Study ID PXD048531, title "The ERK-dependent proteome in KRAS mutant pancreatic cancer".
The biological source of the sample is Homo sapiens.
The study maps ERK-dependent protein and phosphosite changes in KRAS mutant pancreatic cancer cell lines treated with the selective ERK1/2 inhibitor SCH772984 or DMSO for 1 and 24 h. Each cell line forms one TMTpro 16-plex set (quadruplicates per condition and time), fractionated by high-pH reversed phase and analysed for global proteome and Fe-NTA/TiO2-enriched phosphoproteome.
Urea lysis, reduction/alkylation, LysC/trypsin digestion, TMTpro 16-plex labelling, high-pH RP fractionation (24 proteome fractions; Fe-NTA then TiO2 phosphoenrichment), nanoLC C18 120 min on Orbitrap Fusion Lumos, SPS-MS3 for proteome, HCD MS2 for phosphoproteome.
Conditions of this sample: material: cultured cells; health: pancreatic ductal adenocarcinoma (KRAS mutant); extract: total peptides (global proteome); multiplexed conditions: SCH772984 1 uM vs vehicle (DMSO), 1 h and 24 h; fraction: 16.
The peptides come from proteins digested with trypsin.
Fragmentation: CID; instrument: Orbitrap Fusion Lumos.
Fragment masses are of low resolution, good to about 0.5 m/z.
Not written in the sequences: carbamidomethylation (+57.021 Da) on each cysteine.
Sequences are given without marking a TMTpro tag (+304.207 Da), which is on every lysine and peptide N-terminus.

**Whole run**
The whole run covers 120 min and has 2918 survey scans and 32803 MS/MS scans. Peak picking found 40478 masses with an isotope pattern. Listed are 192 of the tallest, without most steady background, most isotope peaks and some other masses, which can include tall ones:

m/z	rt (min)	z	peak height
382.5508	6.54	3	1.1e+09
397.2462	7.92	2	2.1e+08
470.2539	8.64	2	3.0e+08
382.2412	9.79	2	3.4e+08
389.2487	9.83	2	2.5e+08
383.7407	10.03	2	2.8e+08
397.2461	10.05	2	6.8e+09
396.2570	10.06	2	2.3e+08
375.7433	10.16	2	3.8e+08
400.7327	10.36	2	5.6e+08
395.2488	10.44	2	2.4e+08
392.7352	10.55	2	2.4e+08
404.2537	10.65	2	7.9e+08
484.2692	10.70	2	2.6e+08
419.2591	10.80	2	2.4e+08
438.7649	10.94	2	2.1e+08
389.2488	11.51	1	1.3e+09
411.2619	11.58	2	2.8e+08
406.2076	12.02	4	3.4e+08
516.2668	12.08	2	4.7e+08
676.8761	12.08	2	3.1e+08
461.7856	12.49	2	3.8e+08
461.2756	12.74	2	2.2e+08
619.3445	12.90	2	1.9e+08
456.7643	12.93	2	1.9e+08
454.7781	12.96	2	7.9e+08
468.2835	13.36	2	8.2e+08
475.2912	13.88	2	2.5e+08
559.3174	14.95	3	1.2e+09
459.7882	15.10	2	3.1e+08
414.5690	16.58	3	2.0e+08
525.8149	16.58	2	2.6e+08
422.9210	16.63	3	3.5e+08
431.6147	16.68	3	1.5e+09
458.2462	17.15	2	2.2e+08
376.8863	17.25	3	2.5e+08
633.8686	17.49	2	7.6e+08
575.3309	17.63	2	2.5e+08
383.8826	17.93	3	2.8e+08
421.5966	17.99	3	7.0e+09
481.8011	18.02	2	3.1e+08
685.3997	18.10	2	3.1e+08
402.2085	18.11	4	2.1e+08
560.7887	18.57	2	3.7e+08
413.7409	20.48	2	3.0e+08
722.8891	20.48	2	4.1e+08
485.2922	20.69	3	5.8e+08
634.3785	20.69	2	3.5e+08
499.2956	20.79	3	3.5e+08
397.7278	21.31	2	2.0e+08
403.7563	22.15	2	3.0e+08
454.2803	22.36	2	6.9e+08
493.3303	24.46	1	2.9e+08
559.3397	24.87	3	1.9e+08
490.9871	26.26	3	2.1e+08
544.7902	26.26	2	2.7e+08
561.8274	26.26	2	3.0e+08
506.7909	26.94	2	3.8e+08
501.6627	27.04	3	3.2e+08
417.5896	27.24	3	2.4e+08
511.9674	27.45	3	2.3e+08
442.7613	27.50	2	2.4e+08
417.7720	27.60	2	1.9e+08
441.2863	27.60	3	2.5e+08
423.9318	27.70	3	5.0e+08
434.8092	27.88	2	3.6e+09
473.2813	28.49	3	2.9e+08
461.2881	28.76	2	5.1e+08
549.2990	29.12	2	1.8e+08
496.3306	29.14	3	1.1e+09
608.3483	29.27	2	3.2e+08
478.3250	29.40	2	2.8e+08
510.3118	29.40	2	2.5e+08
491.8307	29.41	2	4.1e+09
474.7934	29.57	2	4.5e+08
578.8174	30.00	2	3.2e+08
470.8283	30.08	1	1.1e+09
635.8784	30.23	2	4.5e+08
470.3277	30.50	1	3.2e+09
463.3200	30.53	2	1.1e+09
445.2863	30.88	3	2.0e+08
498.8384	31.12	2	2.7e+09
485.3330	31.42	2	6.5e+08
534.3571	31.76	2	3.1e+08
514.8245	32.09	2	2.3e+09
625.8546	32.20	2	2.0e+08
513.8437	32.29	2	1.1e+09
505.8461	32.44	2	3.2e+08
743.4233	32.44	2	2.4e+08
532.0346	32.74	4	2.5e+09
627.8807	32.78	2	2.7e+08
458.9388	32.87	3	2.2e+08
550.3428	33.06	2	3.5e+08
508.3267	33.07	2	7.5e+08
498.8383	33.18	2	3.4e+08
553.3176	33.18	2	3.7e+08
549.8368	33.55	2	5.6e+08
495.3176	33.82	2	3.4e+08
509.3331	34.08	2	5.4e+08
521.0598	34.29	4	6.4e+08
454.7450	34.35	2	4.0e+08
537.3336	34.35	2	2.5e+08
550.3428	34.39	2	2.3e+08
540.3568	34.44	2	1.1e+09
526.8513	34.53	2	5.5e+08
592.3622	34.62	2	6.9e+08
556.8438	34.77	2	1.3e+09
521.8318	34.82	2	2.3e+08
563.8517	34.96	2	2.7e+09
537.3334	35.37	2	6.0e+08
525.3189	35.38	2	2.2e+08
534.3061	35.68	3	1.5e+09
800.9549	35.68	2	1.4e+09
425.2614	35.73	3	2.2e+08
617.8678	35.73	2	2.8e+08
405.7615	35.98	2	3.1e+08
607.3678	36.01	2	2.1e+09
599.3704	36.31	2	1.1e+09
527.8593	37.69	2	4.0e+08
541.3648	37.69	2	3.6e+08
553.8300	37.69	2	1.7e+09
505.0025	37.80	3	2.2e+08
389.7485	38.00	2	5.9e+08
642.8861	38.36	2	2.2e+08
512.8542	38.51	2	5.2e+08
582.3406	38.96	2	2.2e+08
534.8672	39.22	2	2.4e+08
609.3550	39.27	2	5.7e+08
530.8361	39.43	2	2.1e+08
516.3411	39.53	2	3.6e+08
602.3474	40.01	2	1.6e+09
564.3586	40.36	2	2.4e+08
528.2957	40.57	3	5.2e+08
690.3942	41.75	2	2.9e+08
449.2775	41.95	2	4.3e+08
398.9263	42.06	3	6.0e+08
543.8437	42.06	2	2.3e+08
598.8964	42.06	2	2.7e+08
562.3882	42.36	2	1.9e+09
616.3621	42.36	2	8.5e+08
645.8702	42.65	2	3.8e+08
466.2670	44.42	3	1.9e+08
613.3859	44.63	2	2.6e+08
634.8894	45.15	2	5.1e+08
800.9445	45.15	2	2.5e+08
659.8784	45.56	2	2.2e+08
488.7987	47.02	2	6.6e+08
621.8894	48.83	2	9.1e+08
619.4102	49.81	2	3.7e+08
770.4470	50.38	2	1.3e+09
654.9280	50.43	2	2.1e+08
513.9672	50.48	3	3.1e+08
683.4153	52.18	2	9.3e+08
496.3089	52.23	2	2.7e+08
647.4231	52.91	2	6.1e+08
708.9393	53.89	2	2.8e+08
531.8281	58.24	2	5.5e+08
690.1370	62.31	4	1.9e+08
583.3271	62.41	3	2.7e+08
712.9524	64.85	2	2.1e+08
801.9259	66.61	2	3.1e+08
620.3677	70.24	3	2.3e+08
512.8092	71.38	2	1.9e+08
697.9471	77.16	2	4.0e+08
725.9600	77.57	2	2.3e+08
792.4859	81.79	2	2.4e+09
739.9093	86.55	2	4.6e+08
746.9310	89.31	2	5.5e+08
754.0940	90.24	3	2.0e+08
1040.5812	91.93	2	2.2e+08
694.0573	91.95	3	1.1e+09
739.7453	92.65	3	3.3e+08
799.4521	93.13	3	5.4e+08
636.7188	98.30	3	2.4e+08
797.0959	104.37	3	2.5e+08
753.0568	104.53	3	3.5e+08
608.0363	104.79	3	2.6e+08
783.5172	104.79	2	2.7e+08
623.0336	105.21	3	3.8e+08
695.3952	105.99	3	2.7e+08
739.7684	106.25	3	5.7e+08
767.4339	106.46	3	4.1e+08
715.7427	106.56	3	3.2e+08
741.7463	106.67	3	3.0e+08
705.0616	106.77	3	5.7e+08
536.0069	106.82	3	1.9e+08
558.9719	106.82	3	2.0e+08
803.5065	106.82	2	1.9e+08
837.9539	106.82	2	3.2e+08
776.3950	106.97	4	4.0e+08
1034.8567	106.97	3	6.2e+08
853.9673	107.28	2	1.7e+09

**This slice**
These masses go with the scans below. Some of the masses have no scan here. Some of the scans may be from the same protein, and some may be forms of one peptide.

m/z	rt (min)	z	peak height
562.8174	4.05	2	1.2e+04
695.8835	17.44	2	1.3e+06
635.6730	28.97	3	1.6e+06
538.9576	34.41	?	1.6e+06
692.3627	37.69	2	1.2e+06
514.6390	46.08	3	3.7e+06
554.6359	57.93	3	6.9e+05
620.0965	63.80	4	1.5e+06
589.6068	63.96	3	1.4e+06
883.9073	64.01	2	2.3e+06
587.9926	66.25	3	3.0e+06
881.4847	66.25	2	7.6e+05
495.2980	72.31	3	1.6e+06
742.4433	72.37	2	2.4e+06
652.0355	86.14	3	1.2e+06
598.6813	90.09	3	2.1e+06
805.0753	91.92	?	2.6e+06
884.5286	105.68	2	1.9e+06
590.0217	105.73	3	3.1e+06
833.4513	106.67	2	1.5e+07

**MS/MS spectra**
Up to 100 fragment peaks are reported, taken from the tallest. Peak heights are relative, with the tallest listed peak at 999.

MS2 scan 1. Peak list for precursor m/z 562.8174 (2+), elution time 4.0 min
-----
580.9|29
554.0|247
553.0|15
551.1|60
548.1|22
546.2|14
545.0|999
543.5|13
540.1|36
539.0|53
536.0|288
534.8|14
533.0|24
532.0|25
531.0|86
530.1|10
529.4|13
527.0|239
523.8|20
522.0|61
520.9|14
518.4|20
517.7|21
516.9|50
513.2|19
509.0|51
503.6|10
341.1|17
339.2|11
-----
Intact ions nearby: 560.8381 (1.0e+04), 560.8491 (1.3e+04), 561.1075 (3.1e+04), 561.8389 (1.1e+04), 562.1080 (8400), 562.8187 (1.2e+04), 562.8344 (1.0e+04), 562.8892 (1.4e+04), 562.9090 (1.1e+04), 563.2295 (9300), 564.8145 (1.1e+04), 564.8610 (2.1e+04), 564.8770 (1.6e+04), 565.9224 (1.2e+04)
Annotated peaks: no assignments
Top candidate: unidentified

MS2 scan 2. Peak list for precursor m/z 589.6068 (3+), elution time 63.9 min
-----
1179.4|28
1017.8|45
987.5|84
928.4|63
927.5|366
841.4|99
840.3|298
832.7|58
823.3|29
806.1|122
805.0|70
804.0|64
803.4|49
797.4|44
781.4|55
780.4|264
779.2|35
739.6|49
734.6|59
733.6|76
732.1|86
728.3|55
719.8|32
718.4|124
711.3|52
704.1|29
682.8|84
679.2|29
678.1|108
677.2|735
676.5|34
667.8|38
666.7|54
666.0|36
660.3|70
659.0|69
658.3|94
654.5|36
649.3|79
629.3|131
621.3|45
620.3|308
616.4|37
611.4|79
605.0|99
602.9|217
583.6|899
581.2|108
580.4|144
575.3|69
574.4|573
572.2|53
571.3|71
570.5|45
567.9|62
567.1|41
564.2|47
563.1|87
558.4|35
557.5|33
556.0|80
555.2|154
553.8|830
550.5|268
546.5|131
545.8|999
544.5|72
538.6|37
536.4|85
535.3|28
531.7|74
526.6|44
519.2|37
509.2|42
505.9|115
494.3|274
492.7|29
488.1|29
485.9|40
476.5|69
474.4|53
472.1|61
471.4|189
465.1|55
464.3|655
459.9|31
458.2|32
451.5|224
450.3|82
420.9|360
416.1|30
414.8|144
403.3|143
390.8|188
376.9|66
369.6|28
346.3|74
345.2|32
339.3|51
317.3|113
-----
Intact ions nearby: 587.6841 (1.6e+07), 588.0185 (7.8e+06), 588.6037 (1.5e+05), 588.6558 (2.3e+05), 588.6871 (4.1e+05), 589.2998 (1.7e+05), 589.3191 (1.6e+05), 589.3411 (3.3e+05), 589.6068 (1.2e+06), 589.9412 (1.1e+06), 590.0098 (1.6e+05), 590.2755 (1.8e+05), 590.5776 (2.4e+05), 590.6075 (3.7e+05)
Annotated peaks: 317.3 -> b3++, 390.8 -> b4++, 403.3 -> y4+, 420.9 -> y8++, 464.3 -> b5++, 494.3 -> y9++, 536.4 -> b2+, 545.8 -> b6++, 563.1 -> y5+, 574.4 -> b7++, 583.6 -> precursor-H2O+++, 602.9 -> b8++, 620.3 -> y6+, 621.3 -> y6+ iso1, 677.2 -> y7+, 678.1 -> y7+ iso1, 682.8 -> b9++, 711.3 -> b10++, 780.4 -> b4+, 781.4 -> b4+ iso1, 840.3 -> y8+, 841.4 -> y8+ iso1, 927.5 -> b5+, 928.4 -> b5+ iso1, 987.5 -> y9+
Top candidate: CAPFFYGGCGGNR
Confidence in the match: high

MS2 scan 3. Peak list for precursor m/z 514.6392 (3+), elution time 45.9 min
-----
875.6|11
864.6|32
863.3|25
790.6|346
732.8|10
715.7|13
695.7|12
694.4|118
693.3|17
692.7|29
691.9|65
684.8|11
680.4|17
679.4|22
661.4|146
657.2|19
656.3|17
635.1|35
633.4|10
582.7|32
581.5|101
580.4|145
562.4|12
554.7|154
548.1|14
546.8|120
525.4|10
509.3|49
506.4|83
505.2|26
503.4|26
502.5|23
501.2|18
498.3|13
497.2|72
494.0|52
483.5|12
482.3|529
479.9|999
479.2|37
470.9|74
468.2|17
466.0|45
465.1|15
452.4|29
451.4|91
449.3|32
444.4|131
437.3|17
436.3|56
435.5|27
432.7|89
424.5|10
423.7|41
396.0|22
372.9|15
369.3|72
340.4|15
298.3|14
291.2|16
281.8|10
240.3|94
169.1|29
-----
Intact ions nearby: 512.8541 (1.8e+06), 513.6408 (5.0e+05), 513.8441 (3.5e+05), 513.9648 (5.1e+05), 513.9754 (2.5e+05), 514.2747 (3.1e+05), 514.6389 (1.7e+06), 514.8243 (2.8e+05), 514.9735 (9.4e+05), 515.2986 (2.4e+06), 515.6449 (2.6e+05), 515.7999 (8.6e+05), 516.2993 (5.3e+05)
Annotated peaks: 432.7 -> y5++ or b6++, 451.4 -> y1+, 452.4 -> y1+ iso1, 580.4 -> y2+, 661.4 -> y3-H2O+ or b4-H2O+
Top candidate: SVTSSPVEK
Confidence in the match: fairly high

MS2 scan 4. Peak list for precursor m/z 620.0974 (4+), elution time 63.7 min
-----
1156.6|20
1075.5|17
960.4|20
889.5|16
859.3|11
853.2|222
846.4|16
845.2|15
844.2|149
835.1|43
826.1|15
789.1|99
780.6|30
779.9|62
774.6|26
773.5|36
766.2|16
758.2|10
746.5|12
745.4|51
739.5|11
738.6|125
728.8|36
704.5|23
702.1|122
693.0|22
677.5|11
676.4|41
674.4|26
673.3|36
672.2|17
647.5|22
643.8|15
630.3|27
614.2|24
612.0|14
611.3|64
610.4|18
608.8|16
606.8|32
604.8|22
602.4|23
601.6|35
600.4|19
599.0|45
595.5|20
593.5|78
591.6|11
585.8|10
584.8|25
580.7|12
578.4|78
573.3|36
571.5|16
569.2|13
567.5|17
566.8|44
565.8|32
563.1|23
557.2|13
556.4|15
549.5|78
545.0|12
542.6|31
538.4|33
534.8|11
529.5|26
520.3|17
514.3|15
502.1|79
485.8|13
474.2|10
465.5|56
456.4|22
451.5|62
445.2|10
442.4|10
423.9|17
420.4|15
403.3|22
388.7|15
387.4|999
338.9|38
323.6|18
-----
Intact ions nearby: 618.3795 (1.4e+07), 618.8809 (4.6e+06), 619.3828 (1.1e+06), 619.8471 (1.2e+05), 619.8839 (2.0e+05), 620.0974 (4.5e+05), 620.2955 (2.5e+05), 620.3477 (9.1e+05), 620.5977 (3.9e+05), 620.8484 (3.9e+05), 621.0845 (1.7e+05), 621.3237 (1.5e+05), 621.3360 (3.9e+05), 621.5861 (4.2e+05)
Annotated peaks: 387.4 -> y4++, 549.5 -> b2+, 673.3 -> y9++, 676.4 -> y3+, 677.5 -> y3+ iso1, 702.1 -> y10++, 738.6 -> b11++, 745.4 -> b4+, 746.5 -> b4+ iso1, 773.5 -> y4+, 789.1 -> b12++, 844.2 -> b13-H2O++, 853.2 -> b13++
Top candidate: PFPVTTQGSQQTQPPQK
Confidence in the match: high

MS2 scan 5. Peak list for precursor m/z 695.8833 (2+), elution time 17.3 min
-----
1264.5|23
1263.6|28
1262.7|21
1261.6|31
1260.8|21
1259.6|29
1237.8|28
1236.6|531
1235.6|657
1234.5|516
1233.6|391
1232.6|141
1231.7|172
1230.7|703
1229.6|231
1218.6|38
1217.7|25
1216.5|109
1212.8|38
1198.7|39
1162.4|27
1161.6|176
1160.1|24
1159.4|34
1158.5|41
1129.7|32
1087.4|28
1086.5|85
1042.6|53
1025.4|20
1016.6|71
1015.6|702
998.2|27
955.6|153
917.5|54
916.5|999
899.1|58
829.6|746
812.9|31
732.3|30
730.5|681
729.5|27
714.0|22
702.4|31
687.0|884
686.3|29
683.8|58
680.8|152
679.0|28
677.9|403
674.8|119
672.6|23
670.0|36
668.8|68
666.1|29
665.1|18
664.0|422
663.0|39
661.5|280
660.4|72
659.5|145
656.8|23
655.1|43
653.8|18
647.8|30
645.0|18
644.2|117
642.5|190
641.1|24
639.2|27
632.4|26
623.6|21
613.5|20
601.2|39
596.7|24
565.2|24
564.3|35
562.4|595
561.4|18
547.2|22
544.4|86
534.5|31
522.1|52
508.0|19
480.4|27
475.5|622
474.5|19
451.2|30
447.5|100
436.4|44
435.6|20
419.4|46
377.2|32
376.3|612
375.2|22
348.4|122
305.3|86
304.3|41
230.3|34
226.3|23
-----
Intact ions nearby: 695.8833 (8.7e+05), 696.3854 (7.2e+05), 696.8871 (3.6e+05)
Annotated peaks: 348.4 -> a1+, 376.3 -> b1+, 377.2 -> b1+ iso1, 419.4 -> y4-NH3+, 436.4 -> y4+, 447.5 -> a2+, 475.5 -> b2+, 534.5 -> a3+, 544.4 -> b3-H2O+, 562.4 -> b3+, 564.3 -> y5+, 659.5 -> b4+, 660.4 -> b4+ iso1, 661.5 -> y6+, 687.0 -> precursor-H2O++, 730.5 -> b5+, 829.6 -> y8+, 916.5 -> y9+, 917.5 -> y9+ iso1, 955.6 -> b7+, 1015.6 -> y10+, 1016.6 -> y10+ iso1, 1042.6 -> b8+, 1129.7 -> b9+, 1198.7 -> b10-H2O+
Top candidate: AVSPAPQSSSR
Confidence in the match: high

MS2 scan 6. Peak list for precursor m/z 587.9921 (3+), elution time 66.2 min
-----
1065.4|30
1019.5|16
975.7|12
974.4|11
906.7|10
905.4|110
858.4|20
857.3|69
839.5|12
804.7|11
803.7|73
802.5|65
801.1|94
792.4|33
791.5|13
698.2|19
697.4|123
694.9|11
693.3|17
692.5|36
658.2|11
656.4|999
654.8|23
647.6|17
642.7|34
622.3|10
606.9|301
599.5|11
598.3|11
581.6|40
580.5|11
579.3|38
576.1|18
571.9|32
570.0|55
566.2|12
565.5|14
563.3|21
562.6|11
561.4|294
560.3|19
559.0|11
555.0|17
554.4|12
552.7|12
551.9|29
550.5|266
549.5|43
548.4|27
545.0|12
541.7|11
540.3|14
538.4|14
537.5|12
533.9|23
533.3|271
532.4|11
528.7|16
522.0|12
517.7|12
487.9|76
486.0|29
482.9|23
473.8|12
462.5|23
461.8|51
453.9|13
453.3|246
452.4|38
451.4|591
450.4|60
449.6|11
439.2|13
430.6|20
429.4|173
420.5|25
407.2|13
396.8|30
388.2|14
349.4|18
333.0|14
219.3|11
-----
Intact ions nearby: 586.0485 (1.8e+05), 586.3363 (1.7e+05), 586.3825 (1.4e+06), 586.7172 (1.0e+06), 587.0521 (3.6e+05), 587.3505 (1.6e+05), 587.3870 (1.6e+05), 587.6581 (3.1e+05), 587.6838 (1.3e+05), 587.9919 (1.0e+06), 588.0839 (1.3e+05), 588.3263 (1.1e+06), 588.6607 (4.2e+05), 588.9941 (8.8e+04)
Annotated peaks: 396.8 -> b4++, 429.4 -> y4++, 451.4 -> y1+, 452.4 -> y1+ iso1, 453.3 -> b5++, 486.0 -> y5++, 533.3 -> b6++ or y2-NH3+, 550.5 -> y2+, 606.9 -> b7++, 656.4 -> b8++, 697.4 -> y3+, 698.2 -> y3+ iso1, 792.4 -> b4+, 857.3 -> y4+, 858.4 -> y4+ iso1, 905.4 -> b5+, 1065.4 -> b6+
Top candidate: QACQICFVK
Confidence in the match: high

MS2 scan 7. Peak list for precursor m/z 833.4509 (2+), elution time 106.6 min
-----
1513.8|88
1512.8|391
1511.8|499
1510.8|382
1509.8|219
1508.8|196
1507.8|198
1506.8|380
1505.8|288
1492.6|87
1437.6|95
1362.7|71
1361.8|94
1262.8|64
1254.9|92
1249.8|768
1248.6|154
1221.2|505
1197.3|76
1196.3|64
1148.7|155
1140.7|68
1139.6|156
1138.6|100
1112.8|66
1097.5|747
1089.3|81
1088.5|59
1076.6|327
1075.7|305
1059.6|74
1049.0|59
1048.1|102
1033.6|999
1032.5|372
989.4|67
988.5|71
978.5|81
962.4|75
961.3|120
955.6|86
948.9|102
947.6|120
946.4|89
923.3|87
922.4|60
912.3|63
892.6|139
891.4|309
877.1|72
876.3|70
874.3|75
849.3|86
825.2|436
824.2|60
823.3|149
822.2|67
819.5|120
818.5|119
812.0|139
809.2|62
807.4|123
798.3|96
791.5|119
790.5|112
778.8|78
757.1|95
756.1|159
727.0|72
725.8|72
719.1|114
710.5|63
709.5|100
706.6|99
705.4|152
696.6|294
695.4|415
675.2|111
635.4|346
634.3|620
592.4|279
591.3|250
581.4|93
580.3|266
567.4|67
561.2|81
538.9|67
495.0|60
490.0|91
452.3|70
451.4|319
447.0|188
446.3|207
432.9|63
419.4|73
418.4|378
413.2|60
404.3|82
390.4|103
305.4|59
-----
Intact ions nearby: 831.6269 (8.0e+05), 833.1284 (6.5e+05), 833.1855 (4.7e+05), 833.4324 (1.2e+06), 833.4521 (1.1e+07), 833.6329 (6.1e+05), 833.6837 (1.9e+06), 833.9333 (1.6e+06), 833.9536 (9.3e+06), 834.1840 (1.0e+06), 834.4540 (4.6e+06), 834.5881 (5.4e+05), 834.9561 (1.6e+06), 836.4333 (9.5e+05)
Annotated peaks: 390.4 -> a1+, 418.4 -> b1+, 419.4 -> b1+ iso1, 591.3 -> y4+, 634.3 -> b3+, 705.4 -> b4+, 790.5 -> a5+, 818.5 -> b5+, 946.4 -> b6+, 961.3 -> y7+, 962.4 -> y7+ iso1, 1032.5 -> y8+, 1075.7 -> b7+, 1248.6 -> y10+
Top candidate: ITDAIQEWVMR
Confidence in the match: low

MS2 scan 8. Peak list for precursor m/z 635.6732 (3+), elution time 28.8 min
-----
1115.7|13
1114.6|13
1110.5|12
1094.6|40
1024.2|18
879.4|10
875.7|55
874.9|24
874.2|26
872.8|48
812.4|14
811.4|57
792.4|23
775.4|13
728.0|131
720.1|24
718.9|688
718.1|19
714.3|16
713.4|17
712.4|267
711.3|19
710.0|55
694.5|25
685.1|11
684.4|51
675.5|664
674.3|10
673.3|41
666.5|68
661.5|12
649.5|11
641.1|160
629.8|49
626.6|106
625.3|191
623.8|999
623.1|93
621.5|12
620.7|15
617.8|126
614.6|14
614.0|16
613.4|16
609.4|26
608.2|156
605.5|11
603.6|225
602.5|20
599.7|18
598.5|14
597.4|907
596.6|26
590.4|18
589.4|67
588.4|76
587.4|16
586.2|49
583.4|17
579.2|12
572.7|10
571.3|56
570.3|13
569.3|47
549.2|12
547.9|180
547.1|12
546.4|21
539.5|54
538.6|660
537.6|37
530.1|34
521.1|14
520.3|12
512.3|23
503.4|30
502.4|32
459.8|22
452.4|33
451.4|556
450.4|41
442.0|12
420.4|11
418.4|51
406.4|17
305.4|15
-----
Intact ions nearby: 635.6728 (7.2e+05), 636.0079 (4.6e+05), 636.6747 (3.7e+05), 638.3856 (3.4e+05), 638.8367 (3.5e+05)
Annotated peaks: 451.4 -> y1+, 452.4 -> y1+ iso1, 459.8 -> b7-H2O++, 512.3 -> b8++, 538.6 -> y2+ or b9-H2O++, 547.9 -> b9++, 588.4 -> b10-H2O++, 597.4 -> b10++, 608.2 -> b3+, 609.4 -> b3+ iso1, 625.3 -> y3+, 641.1 -> b11++, 675.5 -> b12-H2O++, 712.4 -> y4+, 713.4 -> y4+ iso1, 718.9 -> b13-H2O++, 728.0 -> b13++, 792.4 -> b5+, 811.4 -> y5+, 812.4 -> y5+ iso1, 1094.6 -> b9+
Top candidate: DTSPSSGSAVSSSK
Confidence in the match: high

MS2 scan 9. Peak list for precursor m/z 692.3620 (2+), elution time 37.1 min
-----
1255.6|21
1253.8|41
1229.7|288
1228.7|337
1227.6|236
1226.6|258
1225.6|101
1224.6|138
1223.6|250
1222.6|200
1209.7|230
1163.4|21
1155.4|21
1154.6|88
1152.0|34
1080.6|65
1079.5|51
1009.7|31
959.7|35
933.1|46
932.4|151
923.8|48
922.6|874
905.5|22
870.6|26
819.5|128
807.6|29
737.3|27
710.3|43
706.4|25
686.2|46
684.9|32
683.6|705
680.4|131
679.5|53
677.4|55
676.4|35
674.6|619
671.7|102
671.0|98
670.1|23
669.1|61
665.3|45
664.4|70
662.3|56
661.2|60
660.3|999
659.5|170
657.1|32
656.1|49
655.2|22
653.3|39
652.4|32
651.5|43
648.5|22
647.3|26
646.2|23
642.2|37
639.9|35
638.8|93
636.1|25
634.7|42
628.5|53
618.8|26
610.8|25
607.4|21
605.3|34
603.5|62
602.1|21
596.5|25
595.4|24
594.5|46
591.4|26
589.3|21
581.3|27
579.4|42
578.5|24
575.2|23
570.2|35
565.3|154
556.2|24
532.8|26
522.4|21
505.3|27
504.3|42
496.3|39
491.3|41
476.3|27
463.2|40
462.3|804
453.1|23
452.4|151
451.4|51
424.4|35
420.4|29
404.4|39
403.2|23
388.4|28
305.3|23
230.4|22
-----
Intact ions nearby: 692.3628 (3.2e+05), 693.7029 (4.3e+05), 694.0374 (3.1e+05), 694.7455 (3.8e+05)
Annotated peaks: 424.4 -> a1+, 452.4 -> b1+, 462.3 -> y4+, 463.2 -> y4+ iso1, 565.3 -> b2+, 651.5 -> a3+, 679.5 -> b3+, 683.6 -> precursor-H2O++, 807.6 -> b4+, 819.5 -> y7+, 905.5 -> b5-NH3+, 922.6 -> b5+, 923.8 -> b5+ iso1, 932.4 -> y8+, 1009.7 -> b6+, 1080.6 -> b7+, 1209.7 -> b8+
Top candidate: FINQDSAER
Confidence in the match: high

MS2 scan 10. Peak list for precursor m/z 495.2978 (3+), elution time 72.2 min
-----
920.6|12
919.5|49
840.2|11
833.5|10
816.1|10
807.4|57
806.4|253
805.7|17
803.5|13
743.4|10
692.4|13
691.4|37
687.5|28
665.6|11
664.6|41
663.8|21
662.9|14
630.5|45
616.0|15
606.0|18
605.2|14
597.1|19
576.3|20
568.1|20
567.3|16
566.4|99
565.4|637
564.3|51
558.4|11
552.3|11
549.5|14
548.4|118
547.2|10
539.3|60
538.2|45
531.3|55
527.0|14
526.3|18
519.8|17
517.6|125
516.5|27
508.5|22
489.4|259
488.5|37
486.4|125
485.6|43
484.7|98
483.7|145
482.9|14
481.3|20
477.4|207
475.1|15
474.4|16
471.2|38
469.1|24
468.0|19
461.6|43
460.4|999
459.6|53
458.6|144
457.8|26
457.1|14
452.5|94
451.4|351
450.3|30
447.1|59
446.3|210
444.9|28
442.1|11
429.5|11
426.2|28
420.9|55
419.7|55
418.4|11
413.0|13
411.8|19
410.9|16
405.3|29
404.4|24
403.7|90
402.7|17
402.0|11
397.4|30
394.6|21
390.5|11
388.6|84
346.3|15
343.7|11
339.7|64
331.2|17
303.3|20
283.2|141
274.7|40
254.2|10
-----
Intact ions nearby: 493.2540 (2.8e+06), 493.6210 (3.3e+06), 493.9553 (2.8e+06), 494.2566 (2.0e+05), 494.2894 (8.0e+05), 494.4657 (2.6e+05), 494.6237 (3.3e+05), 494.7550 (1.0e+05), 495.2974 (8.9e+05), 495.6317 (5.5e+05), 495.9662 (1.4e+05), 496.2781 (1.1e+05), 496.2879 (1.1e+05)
Annotated peaks: 283.2 -> y2++, 397.4 -> y4++, 403.7 -> b4++, 451.4 -> y1+, 452.5 -> y1+ iso1, 460.4 -> b5++, 477.4 -> y5++, 489.4 -> precursor-H2O+++, 517.6 -> b6++, 531.3 -> b2+, 548.4 -> y2-NH3+, 549.5 -> y2-NH3+ iso1, 565.4 -> y2+, 566.4 -> y2+ iso1, 691.4 -> b3+, 692.4 -> b3+ iso1, 806.4 -> b4+, 807.4 -> b4+ iso1, 919.5 -> b5+, 920.6 -> b5+ iso1
Top candidate: LLCDINK
Confidence in the match: high

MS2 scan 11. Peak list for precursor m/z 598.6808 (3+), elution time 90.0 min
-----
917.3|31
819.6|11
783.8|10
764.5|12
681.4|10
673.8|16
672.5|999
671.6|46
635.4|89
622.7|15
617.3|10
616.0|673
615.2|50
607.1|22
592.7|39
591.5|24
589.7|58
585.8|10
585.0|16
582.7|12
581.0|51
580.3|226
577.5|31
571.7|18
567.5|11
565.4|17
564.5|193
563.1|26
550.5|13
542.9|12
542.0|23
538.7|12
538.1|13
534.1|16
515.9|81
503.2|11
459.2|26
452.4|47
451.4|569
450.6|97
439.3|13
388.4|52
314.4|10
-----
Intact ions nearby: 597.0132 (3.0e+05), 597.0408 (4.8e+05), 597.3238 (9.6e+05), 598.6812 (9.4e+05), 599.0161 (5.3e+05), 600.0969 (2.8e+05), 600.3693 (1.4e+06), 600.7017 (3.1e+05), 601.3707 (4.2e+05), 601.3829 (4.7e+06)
Annotated peaks: 450.6 -> b5-H2O++ or b5-NH3++, 451.4 -> y1+, 452.4 -> y1+ iso1, 459.2 -> b5++, 515.9 -> b6++, 564.5 -> y2+, 565.4 -> y2+ iso1, 580.3 -> b7++, 592.7 -> precursor-H2O+++, 616.0 -> b8++, 635.4 -> y3+, 672.5 -> b9++
Top candidate: SFSYQLEALK
Confidence in the match: high

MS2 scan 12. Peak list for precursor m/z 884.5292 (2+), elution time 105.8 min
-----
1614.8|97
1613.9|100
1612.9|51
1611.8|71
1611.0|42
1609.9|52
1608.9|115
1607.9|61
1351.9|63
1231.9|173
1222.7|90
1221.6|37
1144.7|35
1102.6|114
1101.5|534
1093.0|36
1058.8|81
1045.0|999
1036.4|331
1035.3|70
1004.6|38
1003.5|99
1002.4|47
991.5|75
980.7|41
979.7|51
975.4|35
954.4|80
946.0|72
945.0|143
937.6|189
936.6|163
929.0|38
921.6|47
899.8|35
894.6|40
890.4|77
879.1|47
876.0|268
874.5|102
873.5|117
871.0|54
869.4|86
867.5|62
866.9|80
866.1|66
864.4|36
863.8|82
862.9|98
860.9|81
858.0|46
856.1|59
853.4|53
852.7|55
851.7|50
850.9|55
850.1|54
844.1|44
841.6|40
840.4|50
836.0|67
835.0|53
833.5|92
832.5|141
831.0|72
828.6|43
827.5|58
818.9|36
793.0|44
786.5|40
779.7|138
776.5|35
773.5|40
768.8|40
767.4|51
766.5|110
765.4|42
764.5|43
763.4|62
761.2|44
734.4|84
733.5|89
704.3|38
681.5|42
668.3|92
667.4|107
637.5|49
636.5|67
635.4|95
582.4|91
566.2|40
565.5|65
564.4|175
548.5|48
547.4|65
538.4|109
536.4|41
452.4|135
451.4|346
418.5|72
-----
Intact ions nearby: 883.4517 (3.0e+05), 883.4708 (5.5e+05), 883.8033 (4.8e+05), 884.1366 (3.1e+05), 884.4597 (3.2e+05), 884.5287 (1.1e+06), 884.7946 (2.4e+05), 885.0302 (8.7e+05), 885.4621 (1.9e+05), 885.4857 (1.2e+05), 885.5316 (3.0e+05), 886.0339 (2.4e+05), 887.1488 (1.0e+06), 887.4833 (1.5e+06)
Annotated peaks: 451.4 -> y1+, 452.4 -> y1+ iso1, 538.4 -> y2+, 547.4 -> b2+, 667.4 -> y3+, 733.5 -> b3+, 766.5 -> y4+, 767.4 -> y4+ iso1, 832.5 -> b4+, 833.5 -> b4+ iso1, 936.6 -> y6+, 1101.5 -> b7+, 1102.6 -> b7+ iso1, 1221.6 -> y8+
Top candidate: LEWVGLVESK
Confidence in the match: high

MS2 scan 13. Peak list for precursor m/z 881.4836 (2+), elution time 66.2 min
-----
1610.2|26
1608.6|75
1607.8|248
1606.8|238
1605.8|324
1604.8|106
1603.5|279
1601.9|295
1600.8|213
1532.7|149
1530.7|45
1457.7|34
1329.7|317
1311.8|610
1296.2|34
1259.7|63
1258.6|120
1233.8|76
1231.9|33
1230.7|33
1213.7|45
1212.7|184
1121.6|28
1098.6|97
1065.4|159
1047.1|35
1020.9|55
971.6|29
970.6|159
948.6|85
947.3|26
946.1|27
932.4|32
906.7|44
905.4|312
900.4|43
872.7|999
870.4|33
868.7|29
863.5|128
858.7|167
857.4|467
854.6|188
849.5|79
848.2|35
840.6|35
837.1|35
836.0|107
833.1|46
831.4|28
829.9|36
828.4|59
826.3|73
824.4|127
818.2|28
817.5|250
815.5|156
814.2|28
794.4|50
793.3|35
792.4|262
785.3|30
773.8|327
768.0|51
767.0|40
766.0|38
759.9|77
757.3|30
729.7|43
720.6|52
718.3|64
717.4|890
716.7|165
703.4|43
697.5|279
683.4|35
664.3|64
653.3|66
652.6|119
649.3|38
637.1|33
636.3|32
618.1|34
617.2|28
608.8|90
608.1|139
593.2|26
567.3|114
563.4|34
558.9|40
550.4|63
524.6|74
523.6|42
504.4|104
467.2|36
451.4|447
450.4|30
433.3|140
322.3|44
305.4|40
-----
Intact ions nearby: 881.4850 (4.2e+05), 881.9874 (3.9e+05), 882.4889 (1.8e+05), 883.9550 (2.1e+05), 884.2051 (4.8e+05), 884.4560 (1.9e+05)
Same neutral mass as scan 6, at another charge and at about the same time. Shared peaks include that scan's b4+, b5+, b6+, y1+, y2+, y3+ and y4+.
Annotated peaks: 433.3 -> b1+, 451.4 -> y1+, 504.4 -> b2+, 550.4 -> y2+, 636.3 -> a3+, 664.3 -> b3+, 697.5 -> y3+, 792.4 -> b4+, 793.3 -> b4+ iso1, 857.4 -> y4+, 872.7 -> precursor-H2O++, 905.4 -> b5+, 970.6 -> y5+, 971.6 -> y5+ iso1, 1065.4 -> b6+, 1098.6 -> y6+, 1212.7 -> b7+, 1213.7 -> b7+ iso1, 1258.6 -> y7+, 1259.7 -> y7+ iso1, 1311.8 -> b8+, 1329.7 -> y8+
Top candidate: QACQICFVK
Confidence in the match: high

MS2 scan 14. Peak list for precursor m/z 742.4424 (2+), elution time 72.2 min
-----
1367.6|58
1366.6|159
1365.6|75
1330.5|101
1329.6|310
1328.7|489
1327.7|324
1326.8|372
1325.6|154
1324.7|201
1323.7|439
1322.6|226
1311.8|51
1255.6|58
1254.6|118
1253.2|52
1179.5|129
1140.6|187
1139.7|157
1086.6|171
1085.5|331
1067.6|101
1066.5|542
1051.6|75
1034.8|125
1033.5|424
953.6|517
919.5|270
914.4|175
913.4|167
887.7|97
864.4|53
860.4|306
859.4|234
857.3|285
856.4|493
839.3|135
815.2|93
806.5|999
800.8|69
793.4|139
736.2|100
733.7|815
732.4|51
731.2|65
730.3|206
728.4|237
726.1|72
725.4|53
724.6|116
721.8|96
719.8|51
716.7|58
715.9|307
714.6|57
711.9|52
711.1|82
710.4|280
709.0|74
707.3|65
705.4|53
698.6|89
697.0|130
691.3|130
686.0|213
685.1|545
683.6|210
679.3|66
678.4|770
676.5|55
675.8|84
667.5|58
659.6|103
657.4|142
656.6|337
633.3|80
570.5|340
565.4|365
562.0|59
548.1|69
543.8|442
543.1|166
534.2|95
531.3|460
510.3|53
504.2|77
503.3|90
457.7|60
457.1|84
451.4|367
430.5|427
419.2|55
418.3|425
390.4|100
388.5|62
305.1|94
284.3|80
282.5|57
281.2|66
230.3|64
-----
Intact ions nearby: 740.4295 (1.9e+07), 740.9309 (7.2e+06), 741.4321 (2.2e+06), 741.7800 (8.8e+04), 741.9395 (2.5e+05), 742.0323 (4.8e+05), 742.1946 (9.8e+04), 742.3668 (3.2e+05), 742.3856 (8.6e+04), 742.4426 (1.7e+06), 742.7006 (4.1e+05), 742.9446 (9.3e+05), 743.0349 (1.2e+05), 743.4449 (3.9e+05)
The same neutral mass as scan 10, in a different charge state and at about the same time. Recurring here: that scan's b2+, b3+, b4+, b5+, y1+ and y2+.
Annotated peaks: 390.4 -> a1+, 418.3 -> b1+, 419.2 -> b1+ iso1, 451.4 -> y1+, 531.3 -> b2+, 565.4 -> y2+, 678.4 -> y3+, 679.3 -> y3+ iso1, 691.3 -> b3+, 733.7 -> precursor-H2O++, 793.4 -> y4+, 806.5 -> b4+, 919.5 -> b5+, 953.6 -> y5+, 1033.5 -> b6+, 1066.5 -> y6+, 1067.6 -> y6+ iso1
Top candidate: LLCDINK
Confidence in the match: high

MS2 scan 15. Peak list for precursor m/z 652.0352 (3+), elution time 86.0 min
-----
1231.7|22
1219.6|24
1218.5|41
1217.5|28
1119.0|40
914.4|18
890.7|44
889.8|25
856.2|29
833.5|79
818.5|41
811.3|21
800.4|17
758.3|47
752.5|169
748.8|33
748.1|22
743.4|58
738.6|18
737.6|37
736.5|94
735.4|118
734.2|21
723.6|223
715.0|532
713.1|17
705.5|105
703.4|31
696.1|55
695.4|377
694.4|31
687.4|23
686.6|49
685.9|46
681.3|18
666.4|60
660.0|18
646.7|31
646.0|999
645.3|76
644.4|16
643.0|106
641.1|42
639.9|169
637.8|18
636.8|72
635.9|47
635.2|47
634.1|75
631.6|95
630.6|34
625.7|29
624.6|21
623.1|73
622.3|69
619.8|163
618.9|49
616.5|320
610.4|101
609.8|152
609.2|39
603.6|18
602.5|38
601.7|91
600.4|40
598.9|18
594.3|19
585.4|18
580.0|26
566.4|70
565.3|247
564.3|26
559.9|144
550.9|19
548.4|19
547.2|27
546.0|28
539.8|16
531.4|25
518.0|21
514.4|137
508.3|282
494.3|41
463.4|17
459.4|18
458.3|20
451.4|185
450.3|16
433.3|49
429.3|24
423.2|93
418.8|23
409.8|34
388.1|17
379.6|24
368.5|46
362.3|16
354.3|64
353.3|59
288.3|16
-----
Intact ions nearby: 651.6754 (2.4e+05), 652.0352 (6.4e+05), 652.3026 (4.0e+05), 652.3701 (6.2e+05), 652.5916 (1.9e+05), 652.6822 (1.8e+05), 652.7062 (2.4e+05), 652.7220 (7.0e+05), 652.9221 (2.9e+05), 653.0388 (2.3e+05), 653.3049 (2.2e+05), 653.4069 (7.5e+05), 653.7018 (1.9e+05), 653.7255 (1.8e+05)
Annotated peaks: 418.8 -> y6++, 423.2 -> b5++, 451.4 -> y1+, 508.3 -> y2+, 559.9 -> b7++, 565.3 -> y3+, 566.4 -> y3+ iso1, 616.5 -> b8++, 645.3 -> b3+, 646.0 -> precursor-H2O+++, 666.4 -> y4+, 695.4 -> b10++, 705.5 -> y5-H2O+, 715.0 -> b11-H2O++, 723.6 -> y5+ or b11++, 752.5 -> b12++ or y12-H2O++, 758.3 -> b4+, 1231.7 -> b8+
Top candidate: QPDISCILGTGGK
Confidence in the match: high

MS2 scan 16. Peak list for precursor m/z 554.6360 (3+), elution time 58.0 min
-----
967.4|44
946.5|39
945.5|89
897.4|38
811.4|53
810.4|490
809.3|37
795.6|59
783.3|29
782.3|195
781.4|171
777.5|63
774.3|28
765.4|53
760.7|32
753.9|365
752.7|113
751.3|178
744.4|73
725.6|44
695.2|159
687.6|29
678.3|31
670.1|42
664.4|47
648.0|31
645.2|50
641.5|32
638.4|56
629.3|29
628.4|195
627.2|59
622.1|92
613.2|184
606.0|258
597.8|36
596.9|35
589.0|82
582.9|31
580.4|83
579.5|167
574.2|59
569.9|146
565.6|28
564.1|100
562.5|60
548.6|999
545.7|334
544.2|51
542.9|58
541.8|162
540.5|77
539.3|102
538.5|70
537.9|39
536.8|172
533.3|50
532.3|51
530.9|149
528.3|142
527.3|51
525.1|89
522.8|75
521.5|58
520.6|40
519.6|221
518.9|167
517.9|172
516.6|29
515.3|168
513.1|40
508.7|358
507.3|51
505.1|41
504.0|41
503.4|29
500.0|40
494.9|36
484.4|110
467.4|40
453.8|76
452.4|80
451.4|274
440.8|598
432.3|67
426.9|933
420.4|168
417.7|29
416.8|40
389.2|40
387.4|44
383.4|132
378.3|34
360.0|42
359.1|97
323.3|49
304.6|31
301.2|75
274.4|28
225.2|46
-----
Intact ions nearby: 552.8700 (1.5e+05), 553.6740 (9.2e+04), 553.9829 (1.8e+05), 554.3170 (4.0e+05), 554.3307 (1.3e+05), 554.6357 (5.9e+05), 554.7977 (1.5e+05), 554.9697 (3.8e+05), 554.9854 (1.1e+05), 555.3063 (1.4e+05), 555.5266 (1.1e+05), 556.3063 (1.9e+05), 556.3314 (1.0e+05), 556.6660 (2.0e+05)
Annotated peaks: 383.4 -> y6++, 420.4 -> b1+, 426.9 -> y7++, 484.4 -> y8++, 508.7 -> b6-H2O++, 515.3 -> y4+, 517.9 -> b6++, 548.6 -> precursor-H2O+++, 622.1 -> y10++, 628.4 -> y5+, 629.3 -> y5+ iso1, 695.2 -> b3+ or b9++, 765.4 -> y6+, 810.4 -> b4+, 811.4 -> b4+ iso1, 897.4 -> b5+, 967.4 -> y8+
Top candidate: DQFN[+0.9840]SHIQLVR
Confidence in the match: high

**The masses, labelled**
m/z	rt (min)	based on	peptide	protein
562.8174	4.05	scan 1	unlabelled	-
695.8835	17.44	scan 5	AVSPAPQSSSR	USP36
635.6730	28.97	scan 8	DTSPSSGSAVSSSK	PPHLN1
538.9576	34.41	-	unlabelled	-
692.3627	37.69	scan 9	FINQDSAER	MARF1
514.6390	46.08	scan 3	SVTSSPVEK	MARF1
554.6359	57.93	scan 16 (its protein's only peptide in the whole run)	DQFN[+0.9840]SHIQLVR	RNF214 (rests on one peptide)
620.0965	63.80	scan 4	PFPVTTQGSQQTQPPQK	PAPOLA
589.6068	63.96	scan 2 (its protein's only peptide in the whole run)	CAPFFYGGCGGNR	APP (rests on one peptide)
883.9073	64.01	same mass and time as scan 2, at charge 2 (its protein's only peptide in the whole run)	CAPFFYGGCGGNR	APP (rests on one peptide)
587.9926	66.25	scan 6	QACQICFVK	ZC3H7A
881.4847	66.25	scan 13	QACQICFVK	ZC3H7A
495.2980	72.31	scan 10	LLCDINK	ZFYVE16
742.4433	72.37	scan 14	LLCDINK	ZFYVE16
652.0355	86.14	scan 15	QPDISCILGTGGK	NUP107
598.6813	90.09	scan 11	SFSYQLEALK	USP36
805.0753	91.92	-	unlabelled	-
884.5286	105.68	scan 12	LEWVGLVESK	PAPOLA (or a close relative)
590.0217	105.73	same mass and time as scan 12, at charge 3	LEWVGLVESK	PAPOLA (or a close relative)
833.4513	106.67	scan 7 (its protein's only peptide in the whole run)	ITDAIQEWVMR (uncertain)	CTPS1, if the peptide is right (rests on one peptide)

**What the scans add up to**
- Scans 3 and 9: 2 peptides of Meiosis regulator and mRNA stability factor 1 (MARF1, Q9Y4F3). These scans cover residues 555-563 and 712-720 of its 1742 residues.
- Scans 4 and 12: 2 peptides of Poly(A) polymerase alpha (PAPOLA, P51003). These scans cover residues 2-18 and 388-397 of its 745 residues. 1 of the peptides could also come from a close relative.
- Scans 5 and 11: 2 peptides of Ubiquitin carboxyl-terminal hydrolase 36 (USP36, Q9P275). These scans cover residues 48-57 and 740-750 of its 1123 residues.